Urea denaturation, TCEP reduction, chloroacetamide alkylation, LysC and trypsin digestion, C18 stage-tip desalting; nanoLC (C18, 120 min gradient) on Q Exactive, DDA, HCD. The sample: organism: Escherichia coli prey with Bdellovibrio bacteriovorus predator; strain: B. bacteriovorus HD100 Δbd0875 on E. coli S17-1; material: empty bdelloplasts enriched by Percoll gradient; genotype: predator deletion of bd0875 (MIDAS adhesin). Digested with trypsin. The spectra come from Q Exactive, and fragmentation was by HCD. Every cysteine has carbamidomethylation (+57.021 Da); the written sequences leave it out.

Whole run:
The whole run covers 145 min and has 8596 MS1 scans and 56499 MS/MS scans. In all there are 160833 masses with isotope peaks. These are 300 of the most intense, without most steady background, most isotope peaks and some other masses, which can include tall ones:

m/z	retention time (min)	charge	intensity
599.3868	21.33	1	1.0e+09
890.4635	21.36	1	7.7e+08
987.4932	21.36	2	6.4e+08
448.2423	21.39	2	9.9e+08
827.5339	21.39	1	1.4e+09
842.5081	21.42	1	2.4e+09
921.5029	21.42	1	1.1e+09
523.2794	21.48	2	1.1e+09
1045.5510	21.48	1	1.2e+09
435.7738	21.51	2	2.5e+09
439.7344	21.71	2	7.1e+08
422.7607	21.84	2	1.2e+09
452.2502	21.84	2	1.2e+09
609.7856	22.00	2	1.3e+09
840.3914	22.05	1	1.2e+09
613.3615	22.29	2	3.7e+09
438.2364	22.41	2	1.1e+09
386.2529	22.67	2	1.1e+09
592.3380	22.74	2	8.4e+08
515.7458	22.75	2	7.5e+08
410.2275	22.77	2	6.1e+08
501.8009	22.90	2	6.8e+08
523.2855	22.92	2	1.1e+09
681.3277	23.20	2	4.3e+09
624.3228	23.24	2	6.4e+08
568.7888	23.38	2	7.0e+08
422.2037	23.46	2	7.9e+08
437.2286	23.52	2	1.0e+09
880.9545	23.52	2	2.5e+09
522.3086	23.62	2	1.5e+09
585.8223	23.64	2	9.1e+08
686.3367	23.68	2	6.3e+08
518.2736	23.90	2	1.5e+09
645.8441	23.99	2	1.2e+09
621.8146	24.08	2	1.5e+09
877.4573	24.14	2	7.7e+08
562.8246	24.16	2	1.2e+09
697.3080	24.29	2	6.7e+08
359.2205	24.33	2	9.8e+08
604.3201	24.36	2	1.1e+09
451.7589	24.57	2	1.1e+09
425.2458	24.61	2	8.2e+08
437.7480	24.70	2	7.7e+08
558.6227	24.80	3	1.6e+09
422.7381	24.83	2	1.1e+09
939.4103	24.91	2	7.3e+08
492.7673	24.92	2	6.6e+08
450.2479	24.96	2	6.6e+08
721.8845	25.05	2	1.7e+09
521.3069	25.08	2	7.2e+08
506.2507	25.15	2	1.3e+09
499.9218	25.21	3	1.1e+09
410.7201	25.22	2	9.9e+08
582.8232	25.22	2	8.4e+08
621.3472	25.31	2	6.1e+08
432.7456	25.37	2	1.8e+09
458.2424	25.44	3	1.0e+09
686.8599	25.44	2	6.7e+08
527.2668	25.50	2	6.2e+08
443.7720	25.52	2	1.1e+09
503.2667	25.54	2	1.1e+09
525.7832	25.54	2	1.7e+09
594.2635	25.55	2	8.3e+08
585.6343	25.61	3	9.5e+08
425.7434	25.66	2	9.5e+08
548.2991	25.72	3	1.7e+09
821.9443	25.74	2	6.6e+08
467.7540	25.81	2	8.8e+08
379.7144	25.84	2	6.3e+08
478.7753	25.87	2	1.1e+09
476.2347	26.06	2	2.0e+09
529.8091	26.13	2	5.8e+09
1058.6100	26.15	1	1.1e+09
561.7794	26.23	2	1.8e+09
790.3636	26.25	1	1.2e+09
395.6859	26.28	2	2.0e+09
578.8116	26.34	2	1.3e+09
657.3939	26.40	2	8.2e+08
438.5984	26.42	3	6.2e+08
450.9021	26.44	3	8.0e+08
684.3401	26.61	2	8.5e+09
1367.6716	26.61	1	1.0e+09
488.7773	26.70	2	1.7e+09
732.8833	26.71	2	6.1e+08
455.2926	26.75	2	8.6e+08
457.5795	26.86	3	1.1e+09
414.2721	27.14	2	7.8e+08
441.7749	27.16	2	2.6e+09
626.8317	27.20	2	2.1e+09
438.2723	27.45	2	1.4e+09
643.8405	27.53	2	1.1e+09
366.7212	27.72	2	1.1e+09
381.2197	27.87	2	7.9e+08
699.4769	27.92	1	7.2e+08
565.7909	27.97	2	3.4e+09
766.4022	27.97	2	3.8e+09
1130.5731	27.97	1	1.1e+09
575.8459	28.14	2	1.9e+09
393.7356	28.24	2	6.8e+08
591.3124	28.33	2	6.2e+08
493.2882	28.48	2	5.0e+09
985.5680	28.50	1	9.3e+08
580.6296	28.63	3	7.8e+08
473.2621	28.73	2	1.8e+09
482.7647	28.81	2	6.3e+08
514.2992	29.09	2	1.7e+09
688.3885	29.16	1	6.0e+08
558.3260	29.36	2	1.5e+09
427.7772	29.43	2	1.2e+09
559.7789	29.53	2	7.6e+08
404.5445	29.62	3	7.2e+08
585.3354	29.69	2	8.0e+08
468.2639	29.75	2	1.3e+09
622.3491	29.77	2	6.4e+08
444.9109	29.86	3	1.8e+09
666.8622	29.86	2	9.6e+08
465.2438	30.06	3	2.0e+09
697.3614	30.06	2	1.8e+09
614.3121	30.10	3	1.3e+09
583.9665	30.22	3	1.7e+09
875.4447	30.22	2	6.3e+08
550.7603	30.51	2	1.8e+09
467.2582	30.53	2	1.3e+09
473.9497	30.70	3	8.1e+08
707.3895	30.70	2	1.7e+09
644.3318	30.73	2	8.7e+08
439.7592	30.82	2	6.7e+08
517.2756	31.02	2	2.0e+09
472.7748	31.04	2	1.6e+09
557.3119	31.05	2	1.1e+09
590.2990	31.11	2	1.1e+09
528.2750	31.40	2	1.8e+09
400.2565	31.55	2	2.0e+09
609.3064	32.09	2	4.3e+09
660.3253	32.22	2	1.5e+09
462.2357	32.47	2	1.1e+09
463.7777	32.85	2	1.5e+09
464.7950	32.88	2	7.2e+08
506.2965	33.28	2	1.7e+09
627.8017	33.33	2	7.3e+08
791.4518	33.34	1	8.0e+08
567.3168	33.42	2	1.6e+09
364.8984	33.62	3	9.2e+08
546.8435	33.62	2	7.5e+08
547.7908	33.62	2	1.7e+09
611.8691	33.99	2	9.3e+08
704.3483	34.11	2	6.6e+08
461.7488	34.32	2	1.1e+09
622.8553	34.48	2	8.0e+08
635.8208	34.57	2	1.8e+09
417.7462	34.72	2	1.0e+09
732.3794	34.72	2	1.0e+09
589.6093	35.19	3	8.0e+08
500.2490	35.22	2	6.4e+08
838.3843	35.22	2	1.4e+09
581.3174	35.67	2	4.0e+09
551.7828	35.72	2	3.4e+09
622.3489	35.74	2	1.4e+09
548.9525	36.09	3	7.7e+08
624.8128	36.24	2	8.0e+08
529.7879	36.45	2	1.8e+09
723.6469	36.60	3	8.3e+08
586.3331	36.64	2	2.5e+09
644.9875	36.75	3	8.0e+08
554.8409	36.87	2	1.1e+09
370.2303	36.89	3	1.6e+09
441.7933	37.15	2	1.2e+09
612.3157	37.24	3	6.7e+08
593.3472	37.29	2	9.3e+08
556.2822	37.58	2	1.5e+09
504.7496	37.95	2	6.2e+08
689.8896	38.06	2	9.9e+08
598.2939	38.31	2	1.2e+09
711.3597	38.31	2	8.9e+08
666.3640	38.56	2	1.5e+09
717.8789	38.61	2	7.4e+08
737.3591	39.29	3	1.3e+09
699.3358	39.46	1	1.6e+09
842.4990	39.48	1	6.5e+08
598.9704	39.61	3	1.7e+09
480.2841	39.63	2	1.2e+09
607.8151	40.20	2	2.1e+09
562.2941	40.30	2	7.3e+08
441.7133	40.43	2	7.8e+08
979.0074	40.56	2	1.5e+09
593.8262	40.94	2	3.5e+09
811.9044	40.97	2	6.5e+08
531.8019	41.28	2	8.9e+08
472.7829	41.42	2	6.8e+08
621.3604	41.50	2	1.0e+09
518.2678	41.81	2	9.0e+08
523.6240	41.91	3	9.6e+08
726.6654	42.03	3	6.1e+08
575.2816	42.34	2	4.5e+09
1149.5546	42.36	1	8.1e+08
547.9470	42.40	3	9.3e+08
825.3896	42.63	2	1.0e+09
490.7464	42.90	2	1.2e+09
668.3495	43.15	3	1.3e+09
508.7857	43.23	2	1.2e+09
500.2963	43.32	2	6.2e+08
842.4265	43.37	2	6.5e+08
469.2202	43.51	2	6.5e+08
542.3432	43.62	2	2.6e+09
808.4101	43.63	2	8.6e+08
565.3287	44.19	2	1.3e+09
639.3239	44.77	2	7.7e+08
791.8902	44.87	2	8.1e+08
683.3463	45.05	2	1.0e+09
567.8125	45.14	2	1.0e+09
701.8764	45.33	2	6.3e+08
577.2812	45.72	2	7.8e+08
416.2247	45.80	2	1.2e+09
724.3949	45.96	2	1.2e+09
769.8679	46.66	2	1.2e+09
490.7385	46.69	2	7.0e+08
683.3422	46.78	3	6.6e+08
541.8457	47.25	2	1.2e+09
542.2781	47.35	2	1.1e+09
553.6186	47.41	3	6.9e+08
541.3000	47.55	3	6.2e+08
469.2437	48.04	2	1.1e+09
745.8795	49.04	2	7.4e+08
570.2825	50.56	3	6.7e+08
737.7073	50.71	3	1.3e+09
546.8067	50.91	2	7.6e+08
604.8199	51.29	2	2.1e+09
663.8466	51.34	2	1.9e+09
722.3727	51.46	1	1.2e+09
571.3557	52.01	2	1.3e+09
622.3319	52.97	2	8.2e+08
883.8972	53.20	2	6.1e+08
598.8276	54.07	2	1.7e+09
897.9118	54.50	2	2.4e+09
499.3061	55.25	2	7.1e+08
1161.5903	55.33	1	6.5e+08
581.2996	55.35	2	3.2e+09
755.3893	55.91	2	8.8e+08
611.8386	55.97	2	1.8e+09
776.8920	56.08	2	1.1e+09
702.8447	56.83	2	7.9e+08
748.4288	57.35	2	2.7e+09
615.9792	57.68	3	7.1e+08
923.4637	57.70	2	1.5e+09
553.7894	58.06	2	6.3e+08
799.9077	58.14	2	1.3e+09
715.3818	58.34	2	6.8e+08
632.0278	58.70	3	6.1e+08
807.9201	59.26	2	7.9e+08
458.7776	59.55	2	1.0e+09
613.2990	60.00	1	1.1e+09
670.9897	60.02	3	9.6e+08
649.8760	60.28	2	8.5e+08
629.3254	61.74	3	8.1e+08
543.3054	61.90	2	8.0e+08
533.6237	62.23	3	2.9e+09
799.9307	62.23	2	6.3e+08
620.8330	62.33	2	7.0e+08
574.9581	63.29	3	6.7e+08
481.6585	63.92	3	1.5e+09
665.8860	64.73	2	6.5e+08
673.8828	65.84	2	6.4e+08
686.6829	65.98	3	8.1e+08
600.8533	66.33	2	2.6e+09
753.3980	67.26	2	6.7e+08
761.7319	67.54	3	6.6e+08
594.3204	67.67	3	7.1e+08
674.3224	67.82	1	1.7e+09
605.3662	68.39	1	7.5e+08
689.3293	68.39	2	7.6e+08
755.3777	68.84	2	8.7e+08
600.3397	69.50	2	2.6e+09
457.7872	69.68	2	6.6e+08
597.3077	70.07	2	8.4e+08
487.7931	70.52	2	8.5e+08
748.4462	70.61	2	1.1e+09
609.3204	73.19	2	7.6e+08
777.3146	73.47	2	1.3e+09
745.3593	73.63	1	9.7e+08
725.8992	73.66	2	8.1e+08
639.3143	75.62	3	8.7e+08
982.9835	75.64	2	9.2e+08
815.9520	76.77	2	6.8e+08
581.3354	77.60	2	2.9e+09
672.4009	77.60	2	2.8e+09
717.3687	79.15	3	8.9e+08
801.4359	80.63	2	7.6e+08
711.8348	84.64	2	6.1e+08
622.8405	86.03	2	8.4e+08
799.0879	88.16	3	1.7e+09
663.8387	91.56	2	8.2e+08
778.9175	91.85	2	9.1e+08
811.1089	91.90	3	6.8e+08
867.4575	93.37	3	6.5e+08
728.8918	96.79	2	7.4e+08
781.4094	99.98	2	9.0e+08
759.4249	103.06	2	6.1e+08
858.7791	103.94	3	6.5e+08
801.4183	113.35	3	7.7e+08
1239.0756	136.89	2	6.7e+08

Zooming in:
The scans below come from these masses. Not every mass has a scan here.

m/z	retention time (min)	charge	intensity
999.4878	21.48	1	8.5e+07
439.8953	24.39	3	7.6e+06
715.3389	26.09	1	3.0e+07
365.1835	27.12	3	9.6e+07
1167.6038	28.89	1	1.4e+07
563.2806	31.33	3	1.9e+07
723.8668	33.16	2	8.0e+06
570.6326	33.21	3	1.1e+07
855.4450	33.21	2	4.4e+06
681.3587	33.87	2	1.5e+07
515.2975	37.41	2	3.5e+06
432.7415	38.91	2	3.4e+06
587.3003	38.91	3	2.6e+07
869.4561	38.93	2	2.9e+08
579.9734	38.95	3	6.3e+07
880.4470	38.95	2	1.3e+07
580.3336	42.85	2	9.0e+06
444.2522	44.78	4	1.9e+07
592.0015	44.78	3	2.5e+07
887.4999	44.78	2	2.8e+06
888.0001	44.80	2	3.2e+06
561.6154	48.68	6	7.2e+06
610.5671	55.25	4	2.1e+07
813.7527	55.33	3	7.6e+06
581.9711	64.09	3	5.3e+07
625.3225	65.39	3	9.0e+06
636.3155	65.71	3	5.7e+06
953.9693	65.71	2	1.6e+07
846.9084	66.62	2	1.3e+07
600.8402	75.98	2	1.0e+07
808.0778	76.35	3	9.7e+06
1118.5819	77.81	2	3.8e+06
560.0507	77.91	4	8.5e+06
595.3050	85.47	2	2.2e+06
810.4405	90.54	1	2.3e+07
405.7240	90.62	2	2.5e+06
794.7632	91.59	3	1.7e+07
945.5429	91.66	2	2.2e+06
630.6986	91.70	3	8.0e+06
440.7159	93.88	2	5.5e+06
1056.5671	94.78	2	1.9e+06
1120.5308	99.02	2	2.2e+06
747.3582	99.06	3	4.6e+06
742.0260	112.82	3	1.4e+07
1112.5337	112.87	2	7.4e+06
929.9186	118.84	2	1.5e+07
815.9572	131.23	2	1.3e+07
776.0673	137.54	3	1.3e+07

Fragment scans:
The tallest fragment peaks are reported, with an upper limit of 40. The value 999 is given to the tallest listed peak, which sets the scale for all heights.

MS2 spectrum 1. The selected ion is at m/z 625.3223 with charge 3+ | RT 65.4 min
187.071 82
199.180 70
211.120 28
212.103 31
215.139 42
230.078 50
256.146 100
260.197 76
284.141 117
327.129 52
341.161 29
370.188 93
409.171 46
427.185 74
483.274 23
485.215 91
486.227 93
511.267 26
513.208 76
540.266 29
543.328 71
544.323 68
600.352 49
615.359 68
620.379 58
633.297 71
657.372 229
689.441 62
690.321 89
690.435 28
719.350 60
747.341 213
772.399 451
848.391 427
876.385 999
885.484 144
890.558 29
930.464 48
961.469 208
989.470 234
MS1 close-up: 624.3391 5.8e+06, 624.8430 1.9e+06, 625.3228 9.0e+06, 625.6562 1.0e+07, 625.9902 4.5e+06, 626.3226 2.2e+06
Candidate: AREEFGGELIDGGPWLK (99%)
Assignments: [(260.197, "y2"), (543.328, "y4"), (600.352, "y5"), (657.372, "y6"), (772.399, "y7"), (885.484, "y8"), (486.227, "b4"), (633.297, "b5"), (690.321, "b6"), (747.341, "b7"), (876.385, "b8"), (989.470, "b9"), (211.120, "b2-NH3"), (719.350, "a7"), (848.391, "a8"), (961.469, "a9"), (187.071, "internal GE"), (212.103, "internal GGP"), (230.078, "internal DGG"), (256.146, "internal PW-CO"), (284.141, "internal PW"), (327.129, "internal DGGP"), (341.161, "internal GPW")]

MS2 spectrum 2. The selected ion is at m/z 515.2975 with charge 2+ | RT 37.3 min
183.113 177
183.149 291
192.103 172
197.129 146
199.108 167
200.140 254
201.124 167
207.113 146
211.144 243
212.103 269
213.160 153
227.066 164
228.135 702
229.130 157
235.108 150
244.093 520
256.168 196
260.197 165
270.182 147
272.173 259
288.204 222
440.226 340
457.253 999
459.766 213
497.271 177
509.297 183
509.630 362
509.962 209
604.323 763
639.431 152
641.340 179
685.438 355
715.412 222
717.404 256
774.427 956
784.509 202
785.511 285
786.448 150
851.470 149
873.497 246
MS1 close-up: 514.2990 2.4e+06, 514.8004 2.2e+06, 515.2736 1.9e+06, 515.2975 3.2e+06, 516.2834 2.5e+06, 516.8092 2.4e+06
Candidate: GVVGLFPANR (99%)
Assignments: [(457.253, "y4"), (604.323, "y5"), (717.404, "y6"), (774.427, "y7"), (873.497, "y8"), (256.168, "b3"), (440.226, "y4-NH3"), (270.182, "internal VGL")]

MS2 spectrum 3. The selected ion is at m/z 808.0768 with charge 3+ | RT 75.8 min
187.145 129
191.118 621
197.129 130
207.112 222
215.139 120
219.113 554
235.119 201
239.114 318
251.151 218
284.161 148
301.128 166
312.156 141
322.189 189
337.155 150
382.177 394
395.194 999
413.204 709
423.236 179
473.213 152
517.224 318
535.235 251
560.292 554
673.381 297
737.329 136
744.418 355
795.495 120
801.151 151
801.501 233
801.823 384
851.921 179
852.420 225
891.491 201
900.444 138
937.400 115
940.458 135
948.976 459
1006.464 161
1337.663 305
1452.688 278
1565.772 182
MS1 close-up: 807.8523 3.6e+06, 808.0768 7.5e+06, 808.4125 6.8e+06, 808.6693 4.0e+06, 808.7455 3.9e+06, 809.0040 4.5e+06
Candidate: [Gln->pyro-Glu]-QSITLPPHLDTGSSNFALHTFR (99%)
Assignments: [(322.189, "y2"), (423.236, "y3"), (560.292, "y4"), (673.381, "y5"), (744.418, "y6"), (891.491, "y7"), (1337.663, "y12"), (1452.688, "y13"), (1565.772, "y14"), (851.921, "y15(2+)"), (900.444, "y16(2+)"), (948.976, "y17(2+)"), (312.156, "b3"), (413.204, "b4"), (940.458, "y17-NH3(2+)"), (395.194, "b4-H2O"), (284.161, "a3"), (187.145, "internal IT-CO"), (191.118, "internal FA-CO"), (197.129, "internal IT-H2O"), (215.139, "internal IT"), (219.113, "internal FA"), (235.119, "internal PH"), (239.114, "internal HT"), (251.151, "internal HL"), (852.420, "y15(2+) 13C")]

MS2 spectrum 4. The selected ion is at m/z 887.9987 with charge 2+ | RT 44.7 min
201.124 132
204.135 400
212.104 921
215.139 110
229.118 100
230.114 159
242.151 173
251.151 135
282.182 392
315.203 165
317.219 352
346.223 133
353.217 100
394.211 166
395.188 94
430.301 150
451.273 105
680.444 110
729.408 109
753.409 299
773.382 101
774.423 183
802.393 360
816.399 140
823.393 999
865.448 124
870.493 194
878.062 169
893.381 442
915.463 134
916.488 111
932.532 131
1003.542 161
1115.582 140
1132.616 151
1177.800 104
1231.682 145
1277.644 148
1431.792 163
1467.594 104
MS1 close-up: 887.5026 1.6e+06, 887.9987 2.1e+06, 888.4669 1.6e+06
Candidate: GTAISLVEAHDHLLLGK picked at isotope +1 (99%)
Assignments: [(204.135, "y2"), (317.219, "y3"), (430.301, "y4"), (680.444, "y6"), (932.532, "y8"), (1132.616, "y10"), (1231.682, "y11"), (1431.792, "y13"), (230.114, "b3"), (1115.582, "y10-NH3"), (212.104, "b3-H2O"), (753.409, "b8-H2O")]

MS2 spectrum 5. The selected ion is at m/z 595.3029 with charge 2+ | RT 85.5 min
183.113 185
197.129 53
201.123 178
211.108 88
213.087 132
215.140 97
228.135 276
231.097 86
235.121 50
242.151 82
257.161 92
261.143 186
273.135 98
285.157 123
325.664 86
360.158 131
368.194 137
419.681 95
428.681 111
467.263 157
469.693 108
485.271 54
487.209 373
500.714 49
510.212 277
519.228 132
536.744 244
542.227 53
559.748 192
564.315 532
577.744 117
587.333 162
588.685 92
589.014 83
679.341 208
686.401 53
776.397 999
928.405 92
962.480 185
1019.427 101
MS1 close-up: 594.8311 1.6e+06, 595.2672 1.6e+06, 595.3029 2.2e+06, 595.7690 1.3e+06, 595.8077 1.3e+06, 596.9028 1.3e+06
Candidate: LNWPDFLER (95%)
Assignments: [(564.315, "y4"), (679.341, "y5"), (776.397, "y6"), (962.480, "y7"), (228.135, "b2"), (211.108, "b2-NH3"), (360.158, "internal PDF")]

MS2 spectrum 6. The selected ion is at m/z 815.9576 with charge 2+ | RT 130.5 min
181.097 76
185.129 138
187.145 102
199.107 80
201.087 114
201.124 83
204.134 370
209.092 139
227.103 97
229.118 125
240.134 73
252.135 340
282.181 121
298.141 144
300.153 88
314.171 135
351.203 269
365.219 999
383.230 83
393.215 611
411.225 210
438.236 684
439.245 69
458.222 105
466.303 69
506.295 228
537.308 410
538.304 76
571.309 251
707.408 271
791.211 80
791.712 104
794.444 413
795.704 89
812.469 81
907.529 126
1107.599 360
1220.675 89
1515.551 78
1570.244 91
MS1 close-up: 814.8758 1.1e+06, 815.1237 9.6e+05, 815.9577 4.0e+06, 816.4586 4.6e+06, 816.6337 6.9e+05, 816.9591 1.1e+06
Candidate: EPAILAEISGIVSFGK (99%)
Assignments: [(204.134, "y2"), (351.203, "y3"), (438.236, "y4"), (537.308, "y5"), (707.408, "y7"), (794.444, "y8"), (907.529, "y9"), (1107.599, "y11"), (1220.675, "y12"), (227.103, "b2"), (298.141, "b3"), (411.225, "b4"), (209.092, "b2-H2O"), (393.215, "b4-H2O"), (506.295, "b5-H2O"), (199.107, "a2"), (383.230, "a4"), (185.129, "internal AI"), (201.087, "internal AE"), (201.124, "internal IS"), (282.181, "internal PAI"), (314.171, "internal LAE"), (466.303, "internal PAILA")]

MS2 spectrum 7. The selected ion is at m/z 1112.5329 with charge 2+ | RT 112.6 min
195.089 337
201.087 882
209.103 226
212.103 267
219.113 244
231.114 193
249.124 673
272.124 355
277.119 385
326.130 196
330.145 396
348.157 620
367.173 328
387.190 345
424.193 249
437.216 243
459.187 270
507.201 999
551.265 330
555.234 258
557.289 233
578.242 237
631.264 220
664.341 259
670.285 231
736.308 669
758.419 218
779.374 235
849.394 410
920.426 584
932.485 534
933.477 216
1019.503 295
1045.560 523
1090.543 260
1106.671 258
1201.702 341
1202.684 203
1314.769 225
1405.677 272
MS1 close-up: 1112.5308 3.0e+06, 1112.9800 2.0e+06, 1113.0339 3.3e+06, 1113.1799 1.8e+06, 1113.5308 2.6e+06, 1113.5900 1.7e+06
Candidate: EFAEATGIDSLAVAIGTAHGMY (90%)
Assignments: [(507.201, "y4"), (578.242, "y5"), (736.308, "y7"), (849.394, "y8"), (920.426, "y9"), (1019.503, "y10"), (1090.543, "y11"), (1405.677, "y14"), (277.119, "b2"), (348.157, "b3"), (330.145, "b3-H2O"), (459.187, "b4-H2O"), (631.264, "b6-H2O"), (249.124, "a2"), (195.089, "internal HG"), (201.087, "internal AE"), (209.103, "internal AH"), (219.113, "internal FA"), (272.124, "internal AEA"), (326.130, "internal HGM"), (367.173, "internal GTAH"), (387.190, "internal TGID")]

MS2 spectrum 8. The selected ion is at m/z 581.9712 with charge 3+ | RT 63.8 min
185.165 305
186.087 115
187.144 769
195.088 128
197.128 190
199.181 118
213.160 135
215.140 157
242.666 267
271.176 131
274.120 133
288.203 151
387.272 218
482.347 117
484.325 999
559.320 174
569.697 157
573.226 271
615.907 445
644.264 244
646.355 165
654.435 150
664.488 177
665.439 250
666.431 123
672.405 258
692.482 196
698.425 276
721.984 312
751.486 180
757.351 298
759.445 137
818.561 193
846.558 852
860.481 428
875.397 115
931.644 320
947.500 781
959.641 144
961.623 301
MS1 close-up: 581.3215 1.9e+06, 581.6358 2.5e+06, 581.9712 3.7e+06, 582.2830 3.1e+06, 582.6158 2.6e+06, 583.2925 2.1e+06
Candidate: QGTDSALAMAMGHVILK picked at isotope +1 (25%); else VLIEQMREQIQNIE picked at isotope +1 (15%); else another sequence or form (60%)
Assignments under the best match: [(187.144, "y3(2+)"), (666.431, "y6"), (186.087, "b2"), (875.397, "b9")]

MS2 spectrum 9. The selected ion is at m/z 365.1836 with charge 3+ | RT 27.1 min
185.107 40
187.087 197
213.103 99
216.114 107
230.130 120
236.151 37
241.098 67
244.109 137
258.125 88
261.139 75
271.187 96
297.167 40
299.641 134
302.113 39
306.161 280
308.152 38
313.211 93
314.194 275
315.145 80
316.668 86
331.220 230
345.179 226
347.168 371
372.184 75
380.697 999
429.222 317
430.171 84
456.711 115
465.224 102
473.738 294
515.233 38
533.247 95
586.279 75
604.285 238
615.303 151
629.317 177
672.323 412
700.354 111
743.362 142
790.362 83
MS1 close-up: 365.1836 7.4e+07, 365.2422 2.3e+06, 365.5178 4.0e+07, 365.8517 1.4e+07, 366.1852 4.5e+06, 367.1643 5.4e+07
Candidate: FWAGWDRR (99%)
Assignments: [(331.220, "y2"), (316.668, "y4(2+)"), (345.179, "y5(2+)"), (380.697, "y6(2+)"), (473.738, "y7(2+)"), (313.211, "y2-H2O"), (314.194, "y2-NH3"), (429.222, "y3-NH3"), (615.303, "y4-NH3"), (308.152, "y4-NH3(2+)"), (672.323, "y5-NH3"), (743.362, "y6-NH3"), (372.184, "y6-NH3(2+)"), (465.224, "y7-NH3(2+)"), (306.161, "a2"), (216.114, "internal GW-CO"), (230.130, "internal WA-CO"), (244.109, "internal GW"), (258.125, "internal WA"), (302.113, "internal WD"), (315.145, "internal WAG"), (430.171, "internal AGWD")]

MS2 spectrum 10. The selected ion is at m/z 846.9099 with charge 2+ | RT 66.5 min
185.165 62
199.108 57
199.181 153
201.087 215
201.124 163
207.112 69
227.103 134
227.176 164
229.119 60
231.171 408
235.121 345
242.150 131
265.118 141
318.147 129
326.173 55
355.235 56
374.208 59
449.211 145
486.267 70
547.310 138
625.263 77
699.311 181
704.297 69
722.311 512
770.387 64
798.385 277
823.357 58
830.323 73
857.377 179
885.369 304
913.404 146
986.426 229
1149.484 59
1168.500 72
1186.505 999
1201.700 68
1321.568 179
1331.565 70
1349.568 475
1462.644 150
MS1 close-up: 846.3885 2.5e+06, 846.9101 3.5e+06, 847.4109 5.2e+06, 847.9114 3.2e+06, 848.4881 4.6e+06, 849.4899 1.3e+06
Candidate: AEYTPHVDTGDYIIV (99%)
Assignments: [(231.171, "y2"), (201.087, "b2"), (699.311, "b6"), (798.385, "b7"), (913.404, "b8"), (1186.505, "b11"), (1349.568, "b12"), (1462.644, "b13"), (1168.500, "b11-H2O"), (1331.565, "b12-H2O"), (770.387, "a7"), (1321.568, "a12"), (199.108, "internal TP"), (199.181, "internal II-CO"), (227.176, "internal II"), (235.121, "internal PH"), (265.118, "internal YT")]

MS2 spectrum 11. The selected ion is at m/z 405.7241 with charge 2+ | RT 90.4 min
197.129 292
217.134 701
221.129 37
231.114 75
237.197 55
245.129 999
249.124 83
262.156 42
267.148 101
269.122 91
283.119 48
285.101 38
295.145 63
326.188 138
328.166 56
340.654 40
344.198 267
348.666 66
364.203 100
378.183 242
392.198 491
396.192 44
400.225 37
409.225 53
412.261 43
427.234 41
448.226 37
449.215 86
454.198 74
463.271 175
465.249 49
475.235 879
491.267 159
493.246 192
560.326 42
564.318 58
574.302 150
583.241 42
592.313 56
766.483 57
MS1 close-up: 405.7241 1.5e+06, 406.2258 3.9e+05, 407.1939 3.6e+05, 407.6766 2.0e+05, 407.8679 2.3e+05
Candidate: VPFFTIS (85%); else another sequence or form (15%)
Assignments: [(197.129, "b2"), (344.198, "b3"), (491.267, "b4"), (592.313, "b5"), (326.188, "b3-H2O"), (574.302, "b5-H2O"), (463.271, "a4"), (564.318, "a5")]

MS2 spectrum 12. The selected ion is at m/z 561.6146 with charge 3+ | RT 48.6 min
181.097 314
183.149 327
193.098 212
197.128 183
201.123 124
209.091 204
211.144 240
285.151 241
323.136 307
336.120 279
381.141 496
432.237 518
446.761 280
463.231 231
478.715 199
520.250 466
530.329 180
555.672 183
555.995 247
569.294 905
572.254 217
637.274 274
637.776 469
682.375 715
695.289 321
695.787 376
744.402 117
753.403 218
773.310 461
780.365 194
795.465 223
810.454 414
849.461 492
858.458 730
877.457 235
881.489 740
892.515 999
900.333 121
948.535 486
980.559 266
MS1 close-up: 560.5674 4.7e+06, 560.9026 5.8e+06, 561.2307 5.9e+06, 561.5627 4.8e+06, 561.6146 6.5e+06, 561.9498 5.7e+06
Candidate: no reliable match

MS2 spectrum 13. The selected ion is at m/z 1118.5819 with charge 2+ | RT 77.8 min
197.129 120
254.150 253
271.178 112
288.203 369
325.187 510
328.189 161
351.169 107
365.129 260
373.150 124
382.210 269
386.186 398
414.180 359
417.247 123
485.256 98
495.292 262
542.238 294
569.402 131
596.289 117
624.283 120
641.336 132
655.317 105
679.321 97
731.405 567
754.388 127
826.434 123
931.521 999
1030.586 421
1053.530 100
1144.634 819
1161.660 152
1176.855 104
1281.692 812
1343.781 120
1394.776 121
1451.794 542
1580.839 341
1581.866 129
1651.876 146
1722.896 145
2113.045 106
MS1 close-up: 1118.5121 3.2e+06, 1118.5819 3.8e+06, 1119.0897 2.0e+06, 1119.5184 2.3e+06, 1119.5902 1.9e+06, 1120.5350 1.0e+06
Candidate: VLDWAAEGLHNVSISQVELR (90%)
Assignments: [(288.203, "y2"), (417.247, "y3"), (731.405, "y6"), (931.521, "y8"), (1030.586, "y9"), (1144.634, "y10"), (1281.692, "y11"), (1394.776, "y12"), (1451.794, "y13"), (1580.839, "y14"), (1651.876, "y15"), (826.434, "y15(2+)"), (328.189, "b3"), (271.178, "y2-NH3"), (373.150, "internal DWA")]

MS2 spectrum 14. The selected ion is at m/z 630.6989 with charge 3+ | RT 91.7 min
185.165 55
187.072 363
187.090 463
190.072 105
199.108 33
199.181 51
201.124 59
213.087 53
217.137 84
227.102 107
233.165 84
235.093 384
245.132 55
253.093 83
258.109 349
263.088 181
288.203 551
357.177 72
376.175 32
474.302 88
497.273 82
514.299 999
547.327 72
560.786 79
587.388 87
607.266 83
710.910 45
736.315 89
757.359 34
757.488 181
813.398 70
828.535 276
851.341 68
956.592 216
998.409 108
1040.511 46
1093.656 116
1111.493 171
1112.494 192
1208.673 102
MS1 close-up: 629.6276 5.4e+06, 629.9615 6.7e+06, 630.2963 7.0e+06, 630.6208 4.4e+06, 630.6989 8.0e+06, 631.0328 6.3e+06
Candidate: DAAVLLVDHQAGLLSLVR (99%)
Assignments: [(474.302, "y4"), (587.388, "y5"), (757.488, "y7"), (828.535, "y8"), (956.592, "y9"), (1093.656, "y10"), (547.327, "y10(2+)"), (1208.673, "y11"), (710.910, "y13(2+)"), (187.072, "b2"), (258.109, "b3"), (357.177, "b4")]

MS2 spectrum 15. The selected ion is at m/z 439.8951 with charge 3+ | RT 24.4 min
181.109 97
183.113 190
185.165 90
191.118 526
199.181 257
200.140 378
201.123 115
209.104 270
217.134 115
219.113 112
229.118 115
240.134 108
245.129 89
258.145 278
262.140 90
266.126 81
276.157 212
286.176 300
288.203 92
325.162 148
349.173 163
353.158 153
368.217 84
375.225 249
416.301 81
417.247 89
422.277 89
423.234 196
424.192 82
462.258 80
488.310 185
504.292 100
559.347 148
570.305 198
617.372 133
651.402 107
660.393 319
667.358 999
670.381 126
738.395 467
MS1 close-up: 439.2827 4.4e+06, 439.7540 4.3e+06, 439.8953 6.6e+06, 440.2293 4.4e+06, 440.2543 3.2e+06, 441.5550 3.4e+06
Candidate: NLSGAHAPFFTR (85%); else another sequence or form (15%)
Assignments: [(423.234, "y3"), (570.305, "y4"), (667.358, "y5"), (738.395, "y6"), (200.140, "a2"), (240.134, "internal LSG-H2O"), (258.145, "internal LSG"), (266.126, "internal GAH"), (353.158, "internal SGAH")]

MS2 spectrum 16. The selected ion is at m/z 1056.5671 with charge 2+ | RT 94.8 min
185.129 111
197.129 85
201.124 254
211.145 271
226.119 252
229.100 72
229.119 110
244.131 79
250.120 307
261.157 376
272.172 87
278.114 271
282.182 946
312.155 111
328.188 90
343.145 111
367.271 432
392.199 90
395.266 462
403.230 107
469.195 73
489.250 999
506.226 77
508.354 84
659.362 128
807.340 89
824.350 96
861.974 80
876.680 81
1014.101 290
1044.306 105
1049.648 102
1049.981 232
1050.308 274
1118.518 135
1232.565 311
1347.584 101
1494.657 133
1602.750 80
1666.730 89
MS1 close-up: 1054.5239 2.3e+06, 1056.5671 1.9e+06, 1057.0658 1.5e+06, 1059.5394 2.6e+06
Candidate: IPALIESGELESTIGLPMNK (90%)
Assignments: [(261.157, "y2"), (392.199, "y3"), (489.250, "y4"), (659.362, "y6"), (211.145, "b2"), (282.182, "b3"), (395.266, "b4"), (508.354, "b5"), (244.131, "y2-NH3"), (367.271, "a4"), (185.129, "internal AL"), (229.100, "internal PM"), (343.145, "internal PMN")]
Probably co-isolated: NYIDIFDGGPTLECDIDR (2+, m/z 1056.99): b2 278.114, y3 403.230, b4 506.226, y9 1118.518, y11 1232.565, y12 1347.584, y13 1494.657

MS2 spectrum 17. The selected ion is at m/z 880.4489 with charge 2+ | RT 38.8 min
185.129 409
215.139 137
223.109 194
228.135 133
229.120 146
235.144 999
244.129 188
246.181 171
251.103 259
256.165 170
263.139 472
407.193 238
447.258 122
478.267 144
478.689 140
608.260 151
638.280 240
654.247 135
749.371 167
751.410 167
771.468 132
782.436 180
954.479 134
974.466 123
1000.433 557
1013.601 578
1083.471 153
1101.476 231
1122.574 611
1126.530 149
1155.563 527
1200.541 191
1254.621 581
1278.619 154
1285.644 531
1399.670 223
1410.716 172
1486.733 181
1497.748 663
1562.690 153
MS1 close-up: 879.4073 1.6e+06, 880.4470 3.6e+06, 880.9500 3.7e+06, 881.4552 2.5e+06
Candidate: VYSGVVNSGDTVLNSVK with a sodium ion in place of a proton (+21.982 Da) (unlocalised) (90%)
Assignments: [(246.181, "y2"), (447.258, "y4"), (954.479, "y9"), (1155.563, "y11"), (1254.621, "y12"), (1410.716, "y14"), (1497.748, "y15"), (749.371, "y15(2+)"), (263.139, "b2"), (407.193, "b4"), (1000.433, "b10"), (1101.476, "b11"), (1200.541, "b12"), (1083.471, "b11-H2O"), (235.144, "a2"), (223.109, "internal YS-CO"), (228.135, "internal LN"), (244.129, "internal SGV"), (251.103, "internal YS"), (256.165, "internal GVV")]

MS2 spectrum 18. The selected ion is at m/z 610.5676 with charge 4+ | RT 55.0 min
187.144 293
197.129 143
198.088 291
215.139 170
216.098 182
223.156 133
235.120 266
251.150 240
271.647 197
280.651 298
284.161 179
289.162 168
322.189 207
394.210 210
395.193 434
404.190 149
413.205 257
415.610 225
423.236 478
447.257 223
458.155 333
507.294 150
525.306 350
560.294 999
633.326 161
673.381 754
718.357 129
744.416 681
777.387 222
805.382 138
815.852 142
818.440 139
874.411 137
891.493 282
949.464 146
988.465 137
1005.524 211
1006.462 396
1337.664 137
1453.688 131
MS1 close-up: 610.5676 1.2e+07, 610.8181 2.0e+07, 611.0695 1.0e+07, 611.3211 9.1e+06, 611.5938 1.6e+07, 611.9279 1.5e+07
Compared with scan 3, the neutral mass is about 17.03 Da heavier. The peaks in common include that scan's y2, y3, y4, y5, y6, y7 and y12.
Candidate: QSITLPPHLDTGSSNFALHTFR (90%)
Assignments: [(322.189, "y2"), (423.236, "y3"), (560.294, "y4"), (280.651, "y4(2+)"), (673.381, "y5"), (744.416, "y6"), (891.493, "y7"), (1005.524, "y8"), (1337.664, "y12"), (216.098, "b2"), (271.647, "y4-H2O(2+)"), (198.088, "b2-H2O"), (413.205, "b4-NH3"), (525.306, "b5-H2O"), (187.144, "internal IT-CO"), (197.129, "internal IT-H2O"), (215.139, "internal IT"), (223.156, "internal HL-CO"), (235.120, "internal PH"), (251.150, "internal HL")]

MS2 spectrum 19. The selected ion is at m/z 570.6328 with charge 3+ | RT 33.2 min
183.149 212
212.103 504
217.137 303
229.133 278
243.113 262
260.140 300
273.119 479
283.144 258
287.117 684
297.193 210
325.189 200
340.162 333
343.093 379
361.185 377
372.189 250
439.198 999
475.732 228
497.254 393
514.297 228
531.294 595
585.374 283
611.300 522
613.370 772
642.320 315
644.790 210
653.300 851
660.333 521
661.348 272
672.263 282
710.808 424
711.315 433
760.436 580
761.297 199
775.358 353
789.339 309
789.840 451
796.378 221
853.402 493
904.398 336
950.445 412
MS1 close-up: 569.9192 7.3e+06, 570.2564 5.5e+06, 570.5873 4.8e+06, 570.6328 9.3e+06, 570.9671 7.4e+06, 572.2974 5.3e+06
Candidate: KLNSAVFPGGQGGPLMH (99%)
Assignments: [(287.117, "y2"), (497.254, "y4"), (611.300, "y6"), (796.378, "y8"), (853.402, "y9"), (950.445, "y10"), (475.732, "y10(2+)"), (514.297, "b5"), (613.370, "b6"), (760.436, "b7"), (585.374, "a6"), (212.103, "internal PGG"), (273.119, "internal NSA"), (325.189, "internal GGPL"), (340.162, "internal PGGQ"), (372.189, "internal NSAV")]

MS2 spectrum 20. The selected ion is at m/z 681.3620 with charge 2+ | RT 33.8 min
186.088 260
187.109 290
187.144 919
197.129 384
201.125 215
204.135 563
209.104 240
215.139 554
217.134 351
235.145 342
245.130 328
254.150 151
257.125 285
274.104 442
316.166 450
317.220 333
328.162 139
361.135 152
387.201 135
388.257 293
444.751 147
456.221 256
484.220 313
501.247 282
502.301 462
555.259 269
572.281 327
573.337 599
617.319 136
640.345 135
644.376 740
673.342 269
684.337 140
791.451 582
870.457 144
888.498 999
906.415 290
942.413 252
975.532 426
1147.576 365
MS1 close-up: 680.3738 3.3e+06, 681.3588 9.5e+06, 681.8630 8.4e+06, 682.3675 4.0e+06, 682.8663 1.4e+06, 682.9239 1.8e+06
Candidate: LTGDSPFAANALGK (90%)
Assignments: [(204.135, "y2"), (317.220, "y3"), (388.257, "y4"), (502.301, "y5"), (573.337, "y6"), (644.376, "y7"), (791.451, "y8"), (888.498, "y9"), (444.751, "y9(2+)"), (975.532, "y10"), (1147.576, "y12"), (215.139, "b2"), (187.109, "y2-NH3"), (197.129, "b2-H2O"), (254.150, "b3-H2O"), (187.144, "a2"), (186.088, "internal AN"), (217.134, "internal PF-CO"), (245.130, "internal PF"), (257.125, "internal AAN"), (274.104, "internal TGD"), (316.166, "internal PFA"), (328.162, "internal AANA"), (361.135, "internal TGDS"), (387.201, "internal PFAA"), (501.247, "internal PFAAN"), (572.281, "internal PFAANA")]

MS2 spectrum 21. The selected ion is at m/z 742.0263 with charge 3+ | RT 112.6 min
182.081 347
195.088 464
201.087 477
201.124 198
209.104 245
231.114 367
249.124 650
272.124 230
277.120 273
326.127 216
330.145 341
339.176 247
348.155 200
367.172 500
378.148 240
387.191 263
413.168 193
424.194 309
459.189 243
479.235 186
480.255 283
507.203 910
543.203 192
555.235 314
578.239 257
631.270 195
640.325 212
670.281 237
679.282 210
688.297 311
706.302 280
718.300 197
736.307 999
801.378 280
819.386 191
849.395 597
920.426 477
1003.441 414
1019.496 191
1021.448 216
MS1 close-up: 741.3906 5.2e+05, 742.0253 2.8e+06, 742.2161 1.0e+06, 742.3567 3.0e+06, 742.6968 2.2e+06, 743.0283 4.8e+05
The same neutral mass as scan 7, at another charge and at about the same time. Recurring here: that scan's b2, b3, y4, y5, y7, y8, y9 and y10.
Candidate: EFAEATGIDSLAVAIGTAHGMY (99%)
Assignments: [(182.081, "y1"), (507.203, "y4"), (578.239, "y5"), (679.282, "y6"), (736.307, "y7"), (849.395, "y8"), (920.426, "y9"), (1019.496, "y10"), (277.120, "b2"), (348.155, "b3"), (706.302, "b7"), (819.386, "b8"), (1021.448, "b10"), (718.300, "y7-H2O"), (330.145, "b3-H2O"), (459.189, "b4-H2O"), (631.270, "b6-H2O"), (688.297, "b7-H2O"), (801.378, "b8-H2O"), (1003.441, "b10-H2O"), (249.124, "a2"), (195.088, "internal HG"), (201.087, "internal AE"), (201.124, "internal SL"), (209.104, "internal AH"), (272.124, "internal AEA"), (326.127, "internal HGM"), (367.172, "internal GTAH")]

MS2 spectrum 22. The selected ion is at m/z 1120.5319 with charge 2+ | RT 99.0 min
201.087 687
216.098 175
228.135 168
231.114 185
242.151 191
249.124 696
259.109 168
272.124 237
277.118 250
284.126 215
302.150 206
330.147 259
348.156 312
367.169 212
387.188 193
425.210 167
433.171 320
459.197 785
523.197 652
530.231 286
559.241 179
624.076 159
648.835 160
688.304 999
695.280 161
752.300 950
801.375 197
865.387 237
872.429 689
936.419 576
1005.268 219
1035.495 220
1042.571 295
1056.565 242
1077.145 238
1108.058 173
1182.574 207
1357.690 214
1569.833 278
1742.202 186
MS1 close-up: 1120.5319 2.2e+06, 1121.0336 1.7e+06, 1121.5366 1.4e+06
Against scan 21, this peptide measures about 15.99 Da heavier. Recurring here: scan 21's b2 and b3. Moved by the same mass: scan 21's y4 to 523.197, y6 to 695.280, y7 to 752.300, y8 to 865.387, y9 to 936.419.
Candidate: EFAEATGIDSLAVAIGTAHGM[Oxidation]Y (90%)
Assignments: [(523.197, "y4"), (695.280, "y6"), (752.300, "y7"), (865.387, "y8"), (936.419, "y9"), (1035.495, "y10"), (277.118, "b2"), (348.156, "b3"), (459.197, "y4-CH4SO"), (688.304, "y7-CH4SO"), (872.429, "y9-CH4SO"), (259.109, "b2-H2O"), (330.147, "b3-H2O"), (530.231, "b5-H2O"), (801.375, "b8-H2O"), (249.124, "a2"), (201.087, "internal AE"), (242.151, "internal AVA"), (272.124, "internal AEA"), (387.188, "internal TGID")]

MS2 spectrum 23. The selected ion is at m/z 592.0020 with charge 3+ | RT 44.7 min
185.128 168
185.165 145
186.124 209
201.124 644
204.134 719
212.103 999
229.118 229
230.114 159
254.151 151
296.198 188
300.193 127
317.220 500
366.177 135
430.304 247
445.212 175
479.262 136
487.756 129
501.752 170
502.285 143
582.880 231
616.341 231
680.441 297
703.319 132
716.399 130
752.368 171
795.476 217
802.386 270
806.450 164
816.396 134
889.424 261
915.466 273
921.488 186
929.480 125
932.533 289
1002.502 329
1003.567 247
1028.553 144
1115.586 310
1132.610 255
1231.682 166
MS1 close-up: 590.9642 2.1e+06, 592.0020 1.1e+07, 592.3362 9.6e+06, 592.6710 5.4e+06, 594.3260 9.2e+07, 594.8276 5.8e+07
Candidate: GTAISLVEAHDHLLLGK (99%)
Assignments: [(204.134, "y2"), (317.220, "y3"), (430.304, "y4"), (680.441, "y6"), (795.476, "y7"), (932.533, "y8"), (1003.567, "y9"), (502.285, "y9(2+)"), (1132.610, "y10"), (1231.682, "y11"), (616.341, "y11(2+)"), (716.399, "y13(2+)"), (230.114, "b3"), (186.124, "y2-H2O"), (300.193, "y3-NH3"), (1115.586, "y10-NH3"), (212.103, "b3-H2O"), (185.128, "internal AI"), (201.124, "internal IS"), (229.118, "internal VE"), (366.177, "internal DHL"), (479.262, "internal DHLL")]

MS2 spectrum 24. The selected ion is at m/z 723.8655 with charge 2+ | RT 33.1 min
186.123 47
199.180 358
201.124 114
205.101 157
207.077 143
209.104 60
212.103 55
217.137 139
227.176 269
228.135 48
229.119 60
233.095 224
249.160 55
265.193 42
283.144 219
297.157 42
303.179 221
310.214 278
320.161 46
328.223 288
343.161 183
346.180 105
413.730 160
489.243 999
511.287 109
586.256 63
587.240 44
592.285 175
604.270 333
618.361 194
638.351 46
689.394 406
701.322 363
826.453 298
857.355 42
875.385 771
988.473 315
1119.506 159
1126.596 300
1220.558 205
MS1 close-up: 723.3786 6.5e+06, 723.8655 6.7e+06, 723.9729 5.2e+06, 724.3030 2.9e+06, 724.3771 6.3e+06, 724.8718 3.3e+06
Candidate: LITMISSPN[Deamidated]GEQR (70%); else LITMLSSPN[Deamidated]GEQR (30%)
Assignments under the best match: [(303.179, "y2"), (489.243, "y4"), (604.270, "y5"), (701.322, "y6"), (875.385, "y8"), (988.473, "y9"), (1119.506, "y10"), (1220.558, "y11"), (227.176, "b2"), (328.223, "b3"), (586.256, "y5-H2O"), (587.240, "y5-NH3"), (310.214, "b3-H2O"), (199.180, "a2"), (201.124, "internal IS"), (205.101, "internal TM-CO"), (233.095, "internal TM"), (346.180, "internal ITM")]

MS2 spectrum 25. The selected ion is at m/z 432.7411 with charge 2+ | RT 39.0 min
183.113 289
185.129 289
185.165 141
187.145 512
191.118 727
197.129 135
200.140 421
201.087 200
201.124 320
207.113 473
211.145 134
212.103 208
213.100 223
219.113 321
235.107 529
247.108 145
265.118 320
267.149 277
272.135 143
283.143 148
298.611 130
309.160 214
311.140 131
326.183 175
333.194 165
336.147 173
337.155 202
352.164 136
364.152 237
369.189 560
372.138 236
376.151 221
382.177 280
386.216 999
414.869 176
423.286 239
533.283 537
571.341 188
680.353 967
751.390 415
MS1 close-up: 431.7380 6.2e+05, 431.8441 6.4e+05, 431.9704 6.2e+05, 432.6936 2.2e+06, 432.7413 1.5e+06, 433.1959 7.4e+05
Candidate: LAFFPNR (98%)
Assignments: [(386.216, "y3"), (533.283, "y4"), (267.149, "y4(2+)"), (680.353, "y5"), (751.390, "y6"), (185.129, "b2"), (272.135, "y2-NH3"), (369.189, "y3-NH3")]

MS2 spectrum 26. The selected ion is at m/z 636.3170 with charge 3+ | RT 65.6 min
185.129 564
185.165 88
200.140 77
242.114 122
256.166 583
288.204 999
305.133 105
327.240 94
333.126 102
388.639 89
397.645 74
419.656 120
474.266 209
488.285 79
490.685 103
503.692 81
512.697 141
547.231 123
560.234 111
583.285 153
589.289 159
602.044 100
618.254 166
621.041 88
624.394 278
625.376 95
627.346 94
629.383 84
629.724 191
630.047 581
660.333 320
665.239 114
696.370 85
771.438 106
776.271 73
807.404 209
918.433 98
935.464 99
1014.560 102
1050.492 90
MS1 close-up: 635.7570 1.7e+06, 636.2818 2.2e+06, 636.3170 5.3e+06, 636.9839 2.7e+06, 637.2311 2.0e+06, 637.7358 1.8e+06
Candidate: AIAVPGSFNDQFADADIR (99%)
Assignments: [(288.204, "y2"), (474.266, "y4"), (589.289, "y5"), (660.333, "y6"), (807.404, "y7"), (935.464, "y8"), (1050.492, "y9"), (918.433, "y17(2+)"), (185.129, "b2"), (256.166, "b3"), (242.114, "internal PGS"), (618.254, "internal PGSFND")]

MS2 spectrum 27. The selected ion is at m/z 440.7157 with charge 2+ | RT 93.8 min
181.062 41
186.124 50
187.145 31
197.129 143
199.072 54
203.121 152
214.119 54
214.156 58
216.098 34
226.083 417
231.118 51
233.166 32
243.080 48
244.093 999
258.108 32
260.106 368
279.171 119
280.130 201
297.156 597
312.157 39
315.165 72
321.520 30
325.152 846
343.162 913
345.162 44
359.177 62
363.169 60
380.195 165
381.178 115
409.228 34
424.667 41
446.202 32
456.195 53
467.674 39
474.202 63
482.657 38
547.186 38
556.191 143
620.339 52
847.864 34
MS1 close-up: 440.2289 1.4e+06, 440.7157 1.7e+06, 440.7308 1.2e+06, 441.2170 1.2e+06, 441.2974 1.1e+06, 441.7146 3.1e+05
Candidate: ENVMQLF (80%); else another sequence or form (20%)
Assignments: [(279.171, "y2"), (244.093, "b2"), (343.162, "b3"), (474.202, "b4"), (226.083, "b2-H2O"), (325.152, "b3-H2O"), (456.195, "b4-H2O"), (216.098, "a2"), (315.165, "a3"), (186.124, "internal NV-CO"), (203.121, "internal VM-CO"), (214.119, "internal NV"), (231.118, "internal VM"), (260.106, "internal MQ"), (359.177, "internal VMQ")]

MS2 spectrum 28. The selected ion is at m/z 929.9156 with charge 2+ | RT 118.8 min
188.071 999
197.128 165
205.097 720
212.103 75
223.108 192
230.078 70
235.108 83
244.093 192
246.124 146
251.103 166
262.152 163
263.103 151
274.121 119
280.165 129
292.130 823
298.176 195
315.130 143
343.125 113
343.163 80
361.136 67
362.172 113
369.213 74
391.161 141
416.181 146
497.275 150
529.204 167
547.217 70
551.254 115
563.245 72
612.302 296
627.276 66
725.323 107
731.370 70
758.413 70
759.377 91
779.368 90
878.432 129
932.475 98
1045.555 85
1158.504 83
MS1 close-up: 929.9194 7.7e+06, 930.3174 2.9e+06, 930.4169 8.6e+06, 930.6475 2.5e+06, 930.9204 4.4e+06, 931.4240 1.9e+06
Candidate: WSDGTPVTAQDFVYSW (90%)
Assignments: [(205.097, "y1"), (292.130, "y2"), (274.121, "b2"), (547.217, "b5"), (1158.504, "b11"), (529.204, "b5-H2O"), (725.323, "b7-H2O"), (246.124, "a2"), (280.165, "internal TPV-H2O"), (298.176, "internal TPV"), (315.130, "internal AQD"), (361.136, "internal SDGT"), (362.172, "internal DFV"), (369.213, "internal PVTA"), (391.161, "internal QDF"), (416.181, "internal TAQD"), (497.275, "internal PVTAQ"), (612.302, "internal PVTAQD")]

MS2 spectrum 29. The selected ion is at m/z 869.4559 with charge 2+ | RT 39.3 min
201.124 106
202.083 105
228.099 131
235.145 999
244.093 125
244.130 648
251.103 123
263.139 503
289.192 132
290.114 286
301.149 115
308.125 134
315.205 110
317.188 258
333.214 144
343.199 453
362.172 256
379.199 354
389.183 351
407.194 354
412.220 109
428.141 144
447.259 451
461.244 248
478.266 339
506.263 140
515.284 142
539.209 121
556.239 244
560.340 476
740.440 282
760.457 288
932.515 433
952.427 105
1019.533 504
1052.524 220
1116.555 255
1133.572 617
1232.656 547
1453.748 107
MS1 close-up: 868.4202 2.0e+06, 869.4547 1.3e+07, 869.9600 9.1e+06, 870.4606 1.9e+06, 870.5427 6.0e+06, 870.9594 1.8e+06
Against scan 17, the neutral mass is about 21.99 Da lighter. Shared peaks include scan 17's b2, b4 and y4. Shifted by that mass: scan 17's y9 to 932.515, y11 to 1133.572, y12 to 1232.656.
Candidate: VYSGVVNSGDTVLNSVK (99%)
Assignments: [(333.214, "y3"), (447.259, "y4"), (560.340, "y5"), (760.457, "y7"), (932.515, "y9"), (1019.533, "y10"), (1133.572, "y11"), (1232.656, "y12"), (263.139, "b2"), (407.194, "b4"), (506.263, "b5"), (315.205, "y3-H2O"), (1116.555, "y11-NH3"), (389.183, "b4-H2O"), (235.145, "a2"), (379.199, "a4"), (478.266, "a5"), (201.124, "internal TV"), (202.083, "internal NS"), (244.130, "internal SGV"), (251.103, "internal YS"), (290.114, "internal YSG-H2O"), (301.149, "internal VNS"), (308.125, "internal YSG"), (343.199, "internal SGVV")]

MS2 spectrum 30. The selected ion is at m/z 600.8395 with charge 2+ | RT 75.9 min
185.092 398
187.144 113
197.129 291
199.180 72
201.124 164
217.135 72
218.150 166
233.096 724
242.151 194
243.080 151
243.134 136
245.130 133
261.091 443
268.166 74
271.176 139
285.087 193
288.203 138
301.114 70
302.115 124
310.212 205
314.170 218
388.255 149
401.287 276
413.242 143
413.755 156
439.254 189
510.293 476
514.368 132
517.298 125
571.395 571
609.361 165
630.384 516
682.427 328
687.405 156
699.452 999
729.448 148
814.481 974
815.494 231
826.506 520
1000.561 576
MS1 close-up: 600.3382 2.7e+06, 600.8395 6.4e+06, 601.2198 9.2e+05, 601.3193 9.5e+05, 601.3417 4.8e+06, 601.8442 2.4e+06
Candidate: SLWDQGIILR (99%)
Assignments: [(288.203, "y2"), (401.287, "y3"), (514.368, "y4"), (571.395, "y5"), (699.452, "y6"), (814.481, "y7"), (1000.561, "y8"), (201.124, "b2"), (271.176, "y2-NH3"), (682.427, "y6-NH3"), (301.114, "internal DQG")]

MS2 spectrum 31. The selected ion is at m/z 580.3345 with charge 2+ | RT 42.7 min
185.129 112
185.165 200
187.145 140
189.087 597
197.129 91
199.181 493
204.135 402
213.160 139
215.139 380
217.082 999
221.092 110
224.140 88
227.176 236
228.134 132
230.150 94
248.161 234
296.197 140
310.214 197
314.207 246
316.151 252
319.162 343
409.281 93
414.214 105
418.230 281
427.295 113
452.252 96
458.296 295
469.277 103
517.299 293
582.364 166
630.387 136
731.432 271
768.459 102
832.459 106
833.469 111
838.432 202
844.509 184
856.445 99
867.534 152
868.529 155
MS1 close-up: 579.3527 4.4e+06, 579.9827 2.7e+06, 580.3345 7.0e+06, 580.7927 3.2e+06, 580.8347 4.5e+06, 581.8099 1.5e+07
Candidate: SEVLTIVVDGK (99%)
Assignments: [(204.135, "y2"), (319.162, "y3"), (418.230, "y4"), (517.299, "y5"), (630.387, "y6"), (731.432, "y7"), (844.509, "y8"), (217.082, "b2"), (316.151, "b3"), (189.087, "a2"), (185.165, "internal VL-CO"), (187.145, "internal LT-CO"), (197.129, "internal LT-H2O"), (213.160, "internal VL"), (215.139, "internal LT"), (296.197, "internal VLT-H2O"), (314.207, "internal VLT"), (427.295, "internal VLTI")]

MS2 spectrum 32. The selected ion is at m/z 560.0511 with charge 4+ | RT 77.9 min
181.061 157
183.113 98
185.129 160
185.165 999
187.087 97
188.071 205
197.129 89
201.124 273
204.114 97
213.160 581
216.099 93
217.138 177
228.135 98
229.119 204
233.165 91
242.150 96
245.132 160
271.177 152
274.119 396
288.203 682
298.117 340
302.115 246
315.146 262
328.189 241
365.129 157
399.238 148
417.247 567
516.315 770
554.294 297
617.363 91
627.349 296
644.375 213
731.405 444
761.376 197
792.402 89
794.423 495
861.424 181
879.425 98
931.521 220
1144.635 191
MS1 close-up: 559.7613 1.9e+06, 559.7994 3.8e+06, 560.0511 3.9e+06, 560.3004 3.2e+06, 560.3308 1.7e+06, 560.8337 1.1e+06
Candidate: VLDWAAEGLHNVSISQVELR picked at isotope +1 (90%)
Assignments: [(288.203, "y2"), (417.247, "y3"), (516.315, "y4"), (644.375, "y5"), (731.405, "y6"), (931.521, "y8"), (1144.635, "y10"), (213.160, "b2"), (328.189, "b3"), (271.177, "y2-NH3"), (399.238, "y3-H2O"), (627.349, "y5-NH3"), (185.165, "a2"), (183.113, "internal SI-H2O"), (201.124, "internal SI"), (216.099, "internal SQ"), (228.135, "internal QV"), (229.119, "internal LD"), (274.119, "internal DW-CO"), (302.115, "internal DW")]

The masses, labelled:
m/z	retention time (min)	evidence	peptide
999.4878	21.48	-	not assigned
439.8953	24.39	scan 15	NLSGAHAPFFTR
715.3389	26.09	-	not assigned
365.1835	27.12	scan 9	FWAGWDRR
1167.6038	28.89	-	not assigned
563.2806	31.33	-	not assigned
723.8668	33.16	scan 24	LITMISSPN[Deamidated]GEQR (I or L uncertain)
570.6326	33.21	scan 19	KLNSAVFPGGQGGPLMH
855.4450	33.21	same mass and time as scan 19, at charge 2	KLNSAVFPGGQGGPLMH
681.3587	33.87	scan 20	LTGDSPFAANALGK
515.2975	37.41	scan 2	GVVGLFPANR
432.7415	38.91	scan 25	LAFFPNR
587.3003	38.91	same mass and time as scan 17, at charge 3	VYSGVVNSGDTVLNSVK with a sodium ion in place of a proton (+21.982 Da); the site is not settled
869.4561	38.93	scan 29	VYSGVVNSGDTVLNSVK
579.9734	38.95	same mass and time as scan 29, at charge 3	VYSGVVNSGDTVLNSVK
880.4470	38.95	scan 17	VYSGVVNSGDTVLNSVK plus a sodium ion in place of a proton (+21.982 Da), site not determined
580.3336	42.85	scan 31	SEVLTIVVDGK
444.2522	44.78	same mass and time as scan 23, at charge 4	GTAISLVEAHDHLLLGK
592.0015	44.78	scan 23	GTAISLVEAHDHLLLGK
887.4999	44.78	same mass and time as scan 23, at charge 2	GTAISLVEAHDHLLLGK
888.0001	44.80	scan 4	GTAISLVEAHDHLLLGK picked at isotope +1
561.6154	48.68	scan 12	not assigned
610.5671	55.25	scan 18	QSITLPPHLDTGSSNFALHTFR
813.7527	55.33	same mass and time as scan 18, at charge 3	QSITLPPHLDTGSSNFALHTFR
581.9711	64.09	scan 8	QGTDSALAMAMGHVILK picked at isotope +1 (only a guess)
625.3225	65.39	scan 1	AREEFGGELIDGGPWLK
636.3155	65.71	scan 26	AIAVPGSFNDQFADADIR
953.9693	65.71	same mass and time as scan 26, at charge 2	AIAVPGSFNDQFADADIR
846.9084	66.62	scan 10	AEYTPHVDTGDYIIV
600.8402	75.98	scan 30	SLWDQGIILR
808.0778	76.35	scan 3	[Gln->pyro-Glu]-QSITLPPHLDTGSSNFALHTFR
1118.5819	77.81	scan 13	VLDWAAEGLHNVSISQVELR
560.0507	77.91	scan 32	VLDWAAEGLHNVSISQVELR picked at isotope +1
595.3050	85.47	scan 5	LNWPDFLER
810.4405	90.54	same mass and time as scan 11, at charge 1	VPFFTIS
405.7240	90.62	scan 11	VPFFTIS
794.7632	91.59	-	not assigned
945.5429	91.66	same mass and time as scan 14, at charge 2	DAAVLLVDHQAGLLSLVR
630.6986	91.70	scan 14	DAAVLLVDHQAGLLSLVR
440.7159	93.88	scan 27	ENVMQLF (uncertain)
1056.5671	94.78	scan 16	IPALIESGELESTIGLPMNK
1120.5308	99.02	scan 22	EFAEATGIDSLAVAIGTAHGM[Oxidation]Y
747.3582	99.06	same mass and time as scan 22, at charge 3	EFAEATGIDSLAVAIGTAHGM[Oxidation]Y
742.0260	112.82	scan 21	EFAEATGIDSLAVAIGTAHGMY
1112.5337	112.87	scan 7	EFAEATGIDSLAVAIGTAHGMY
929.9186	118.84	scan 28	WSDGTPVTAQDFVYSW
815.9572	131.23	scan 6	EPAILAEISGIVSFGK
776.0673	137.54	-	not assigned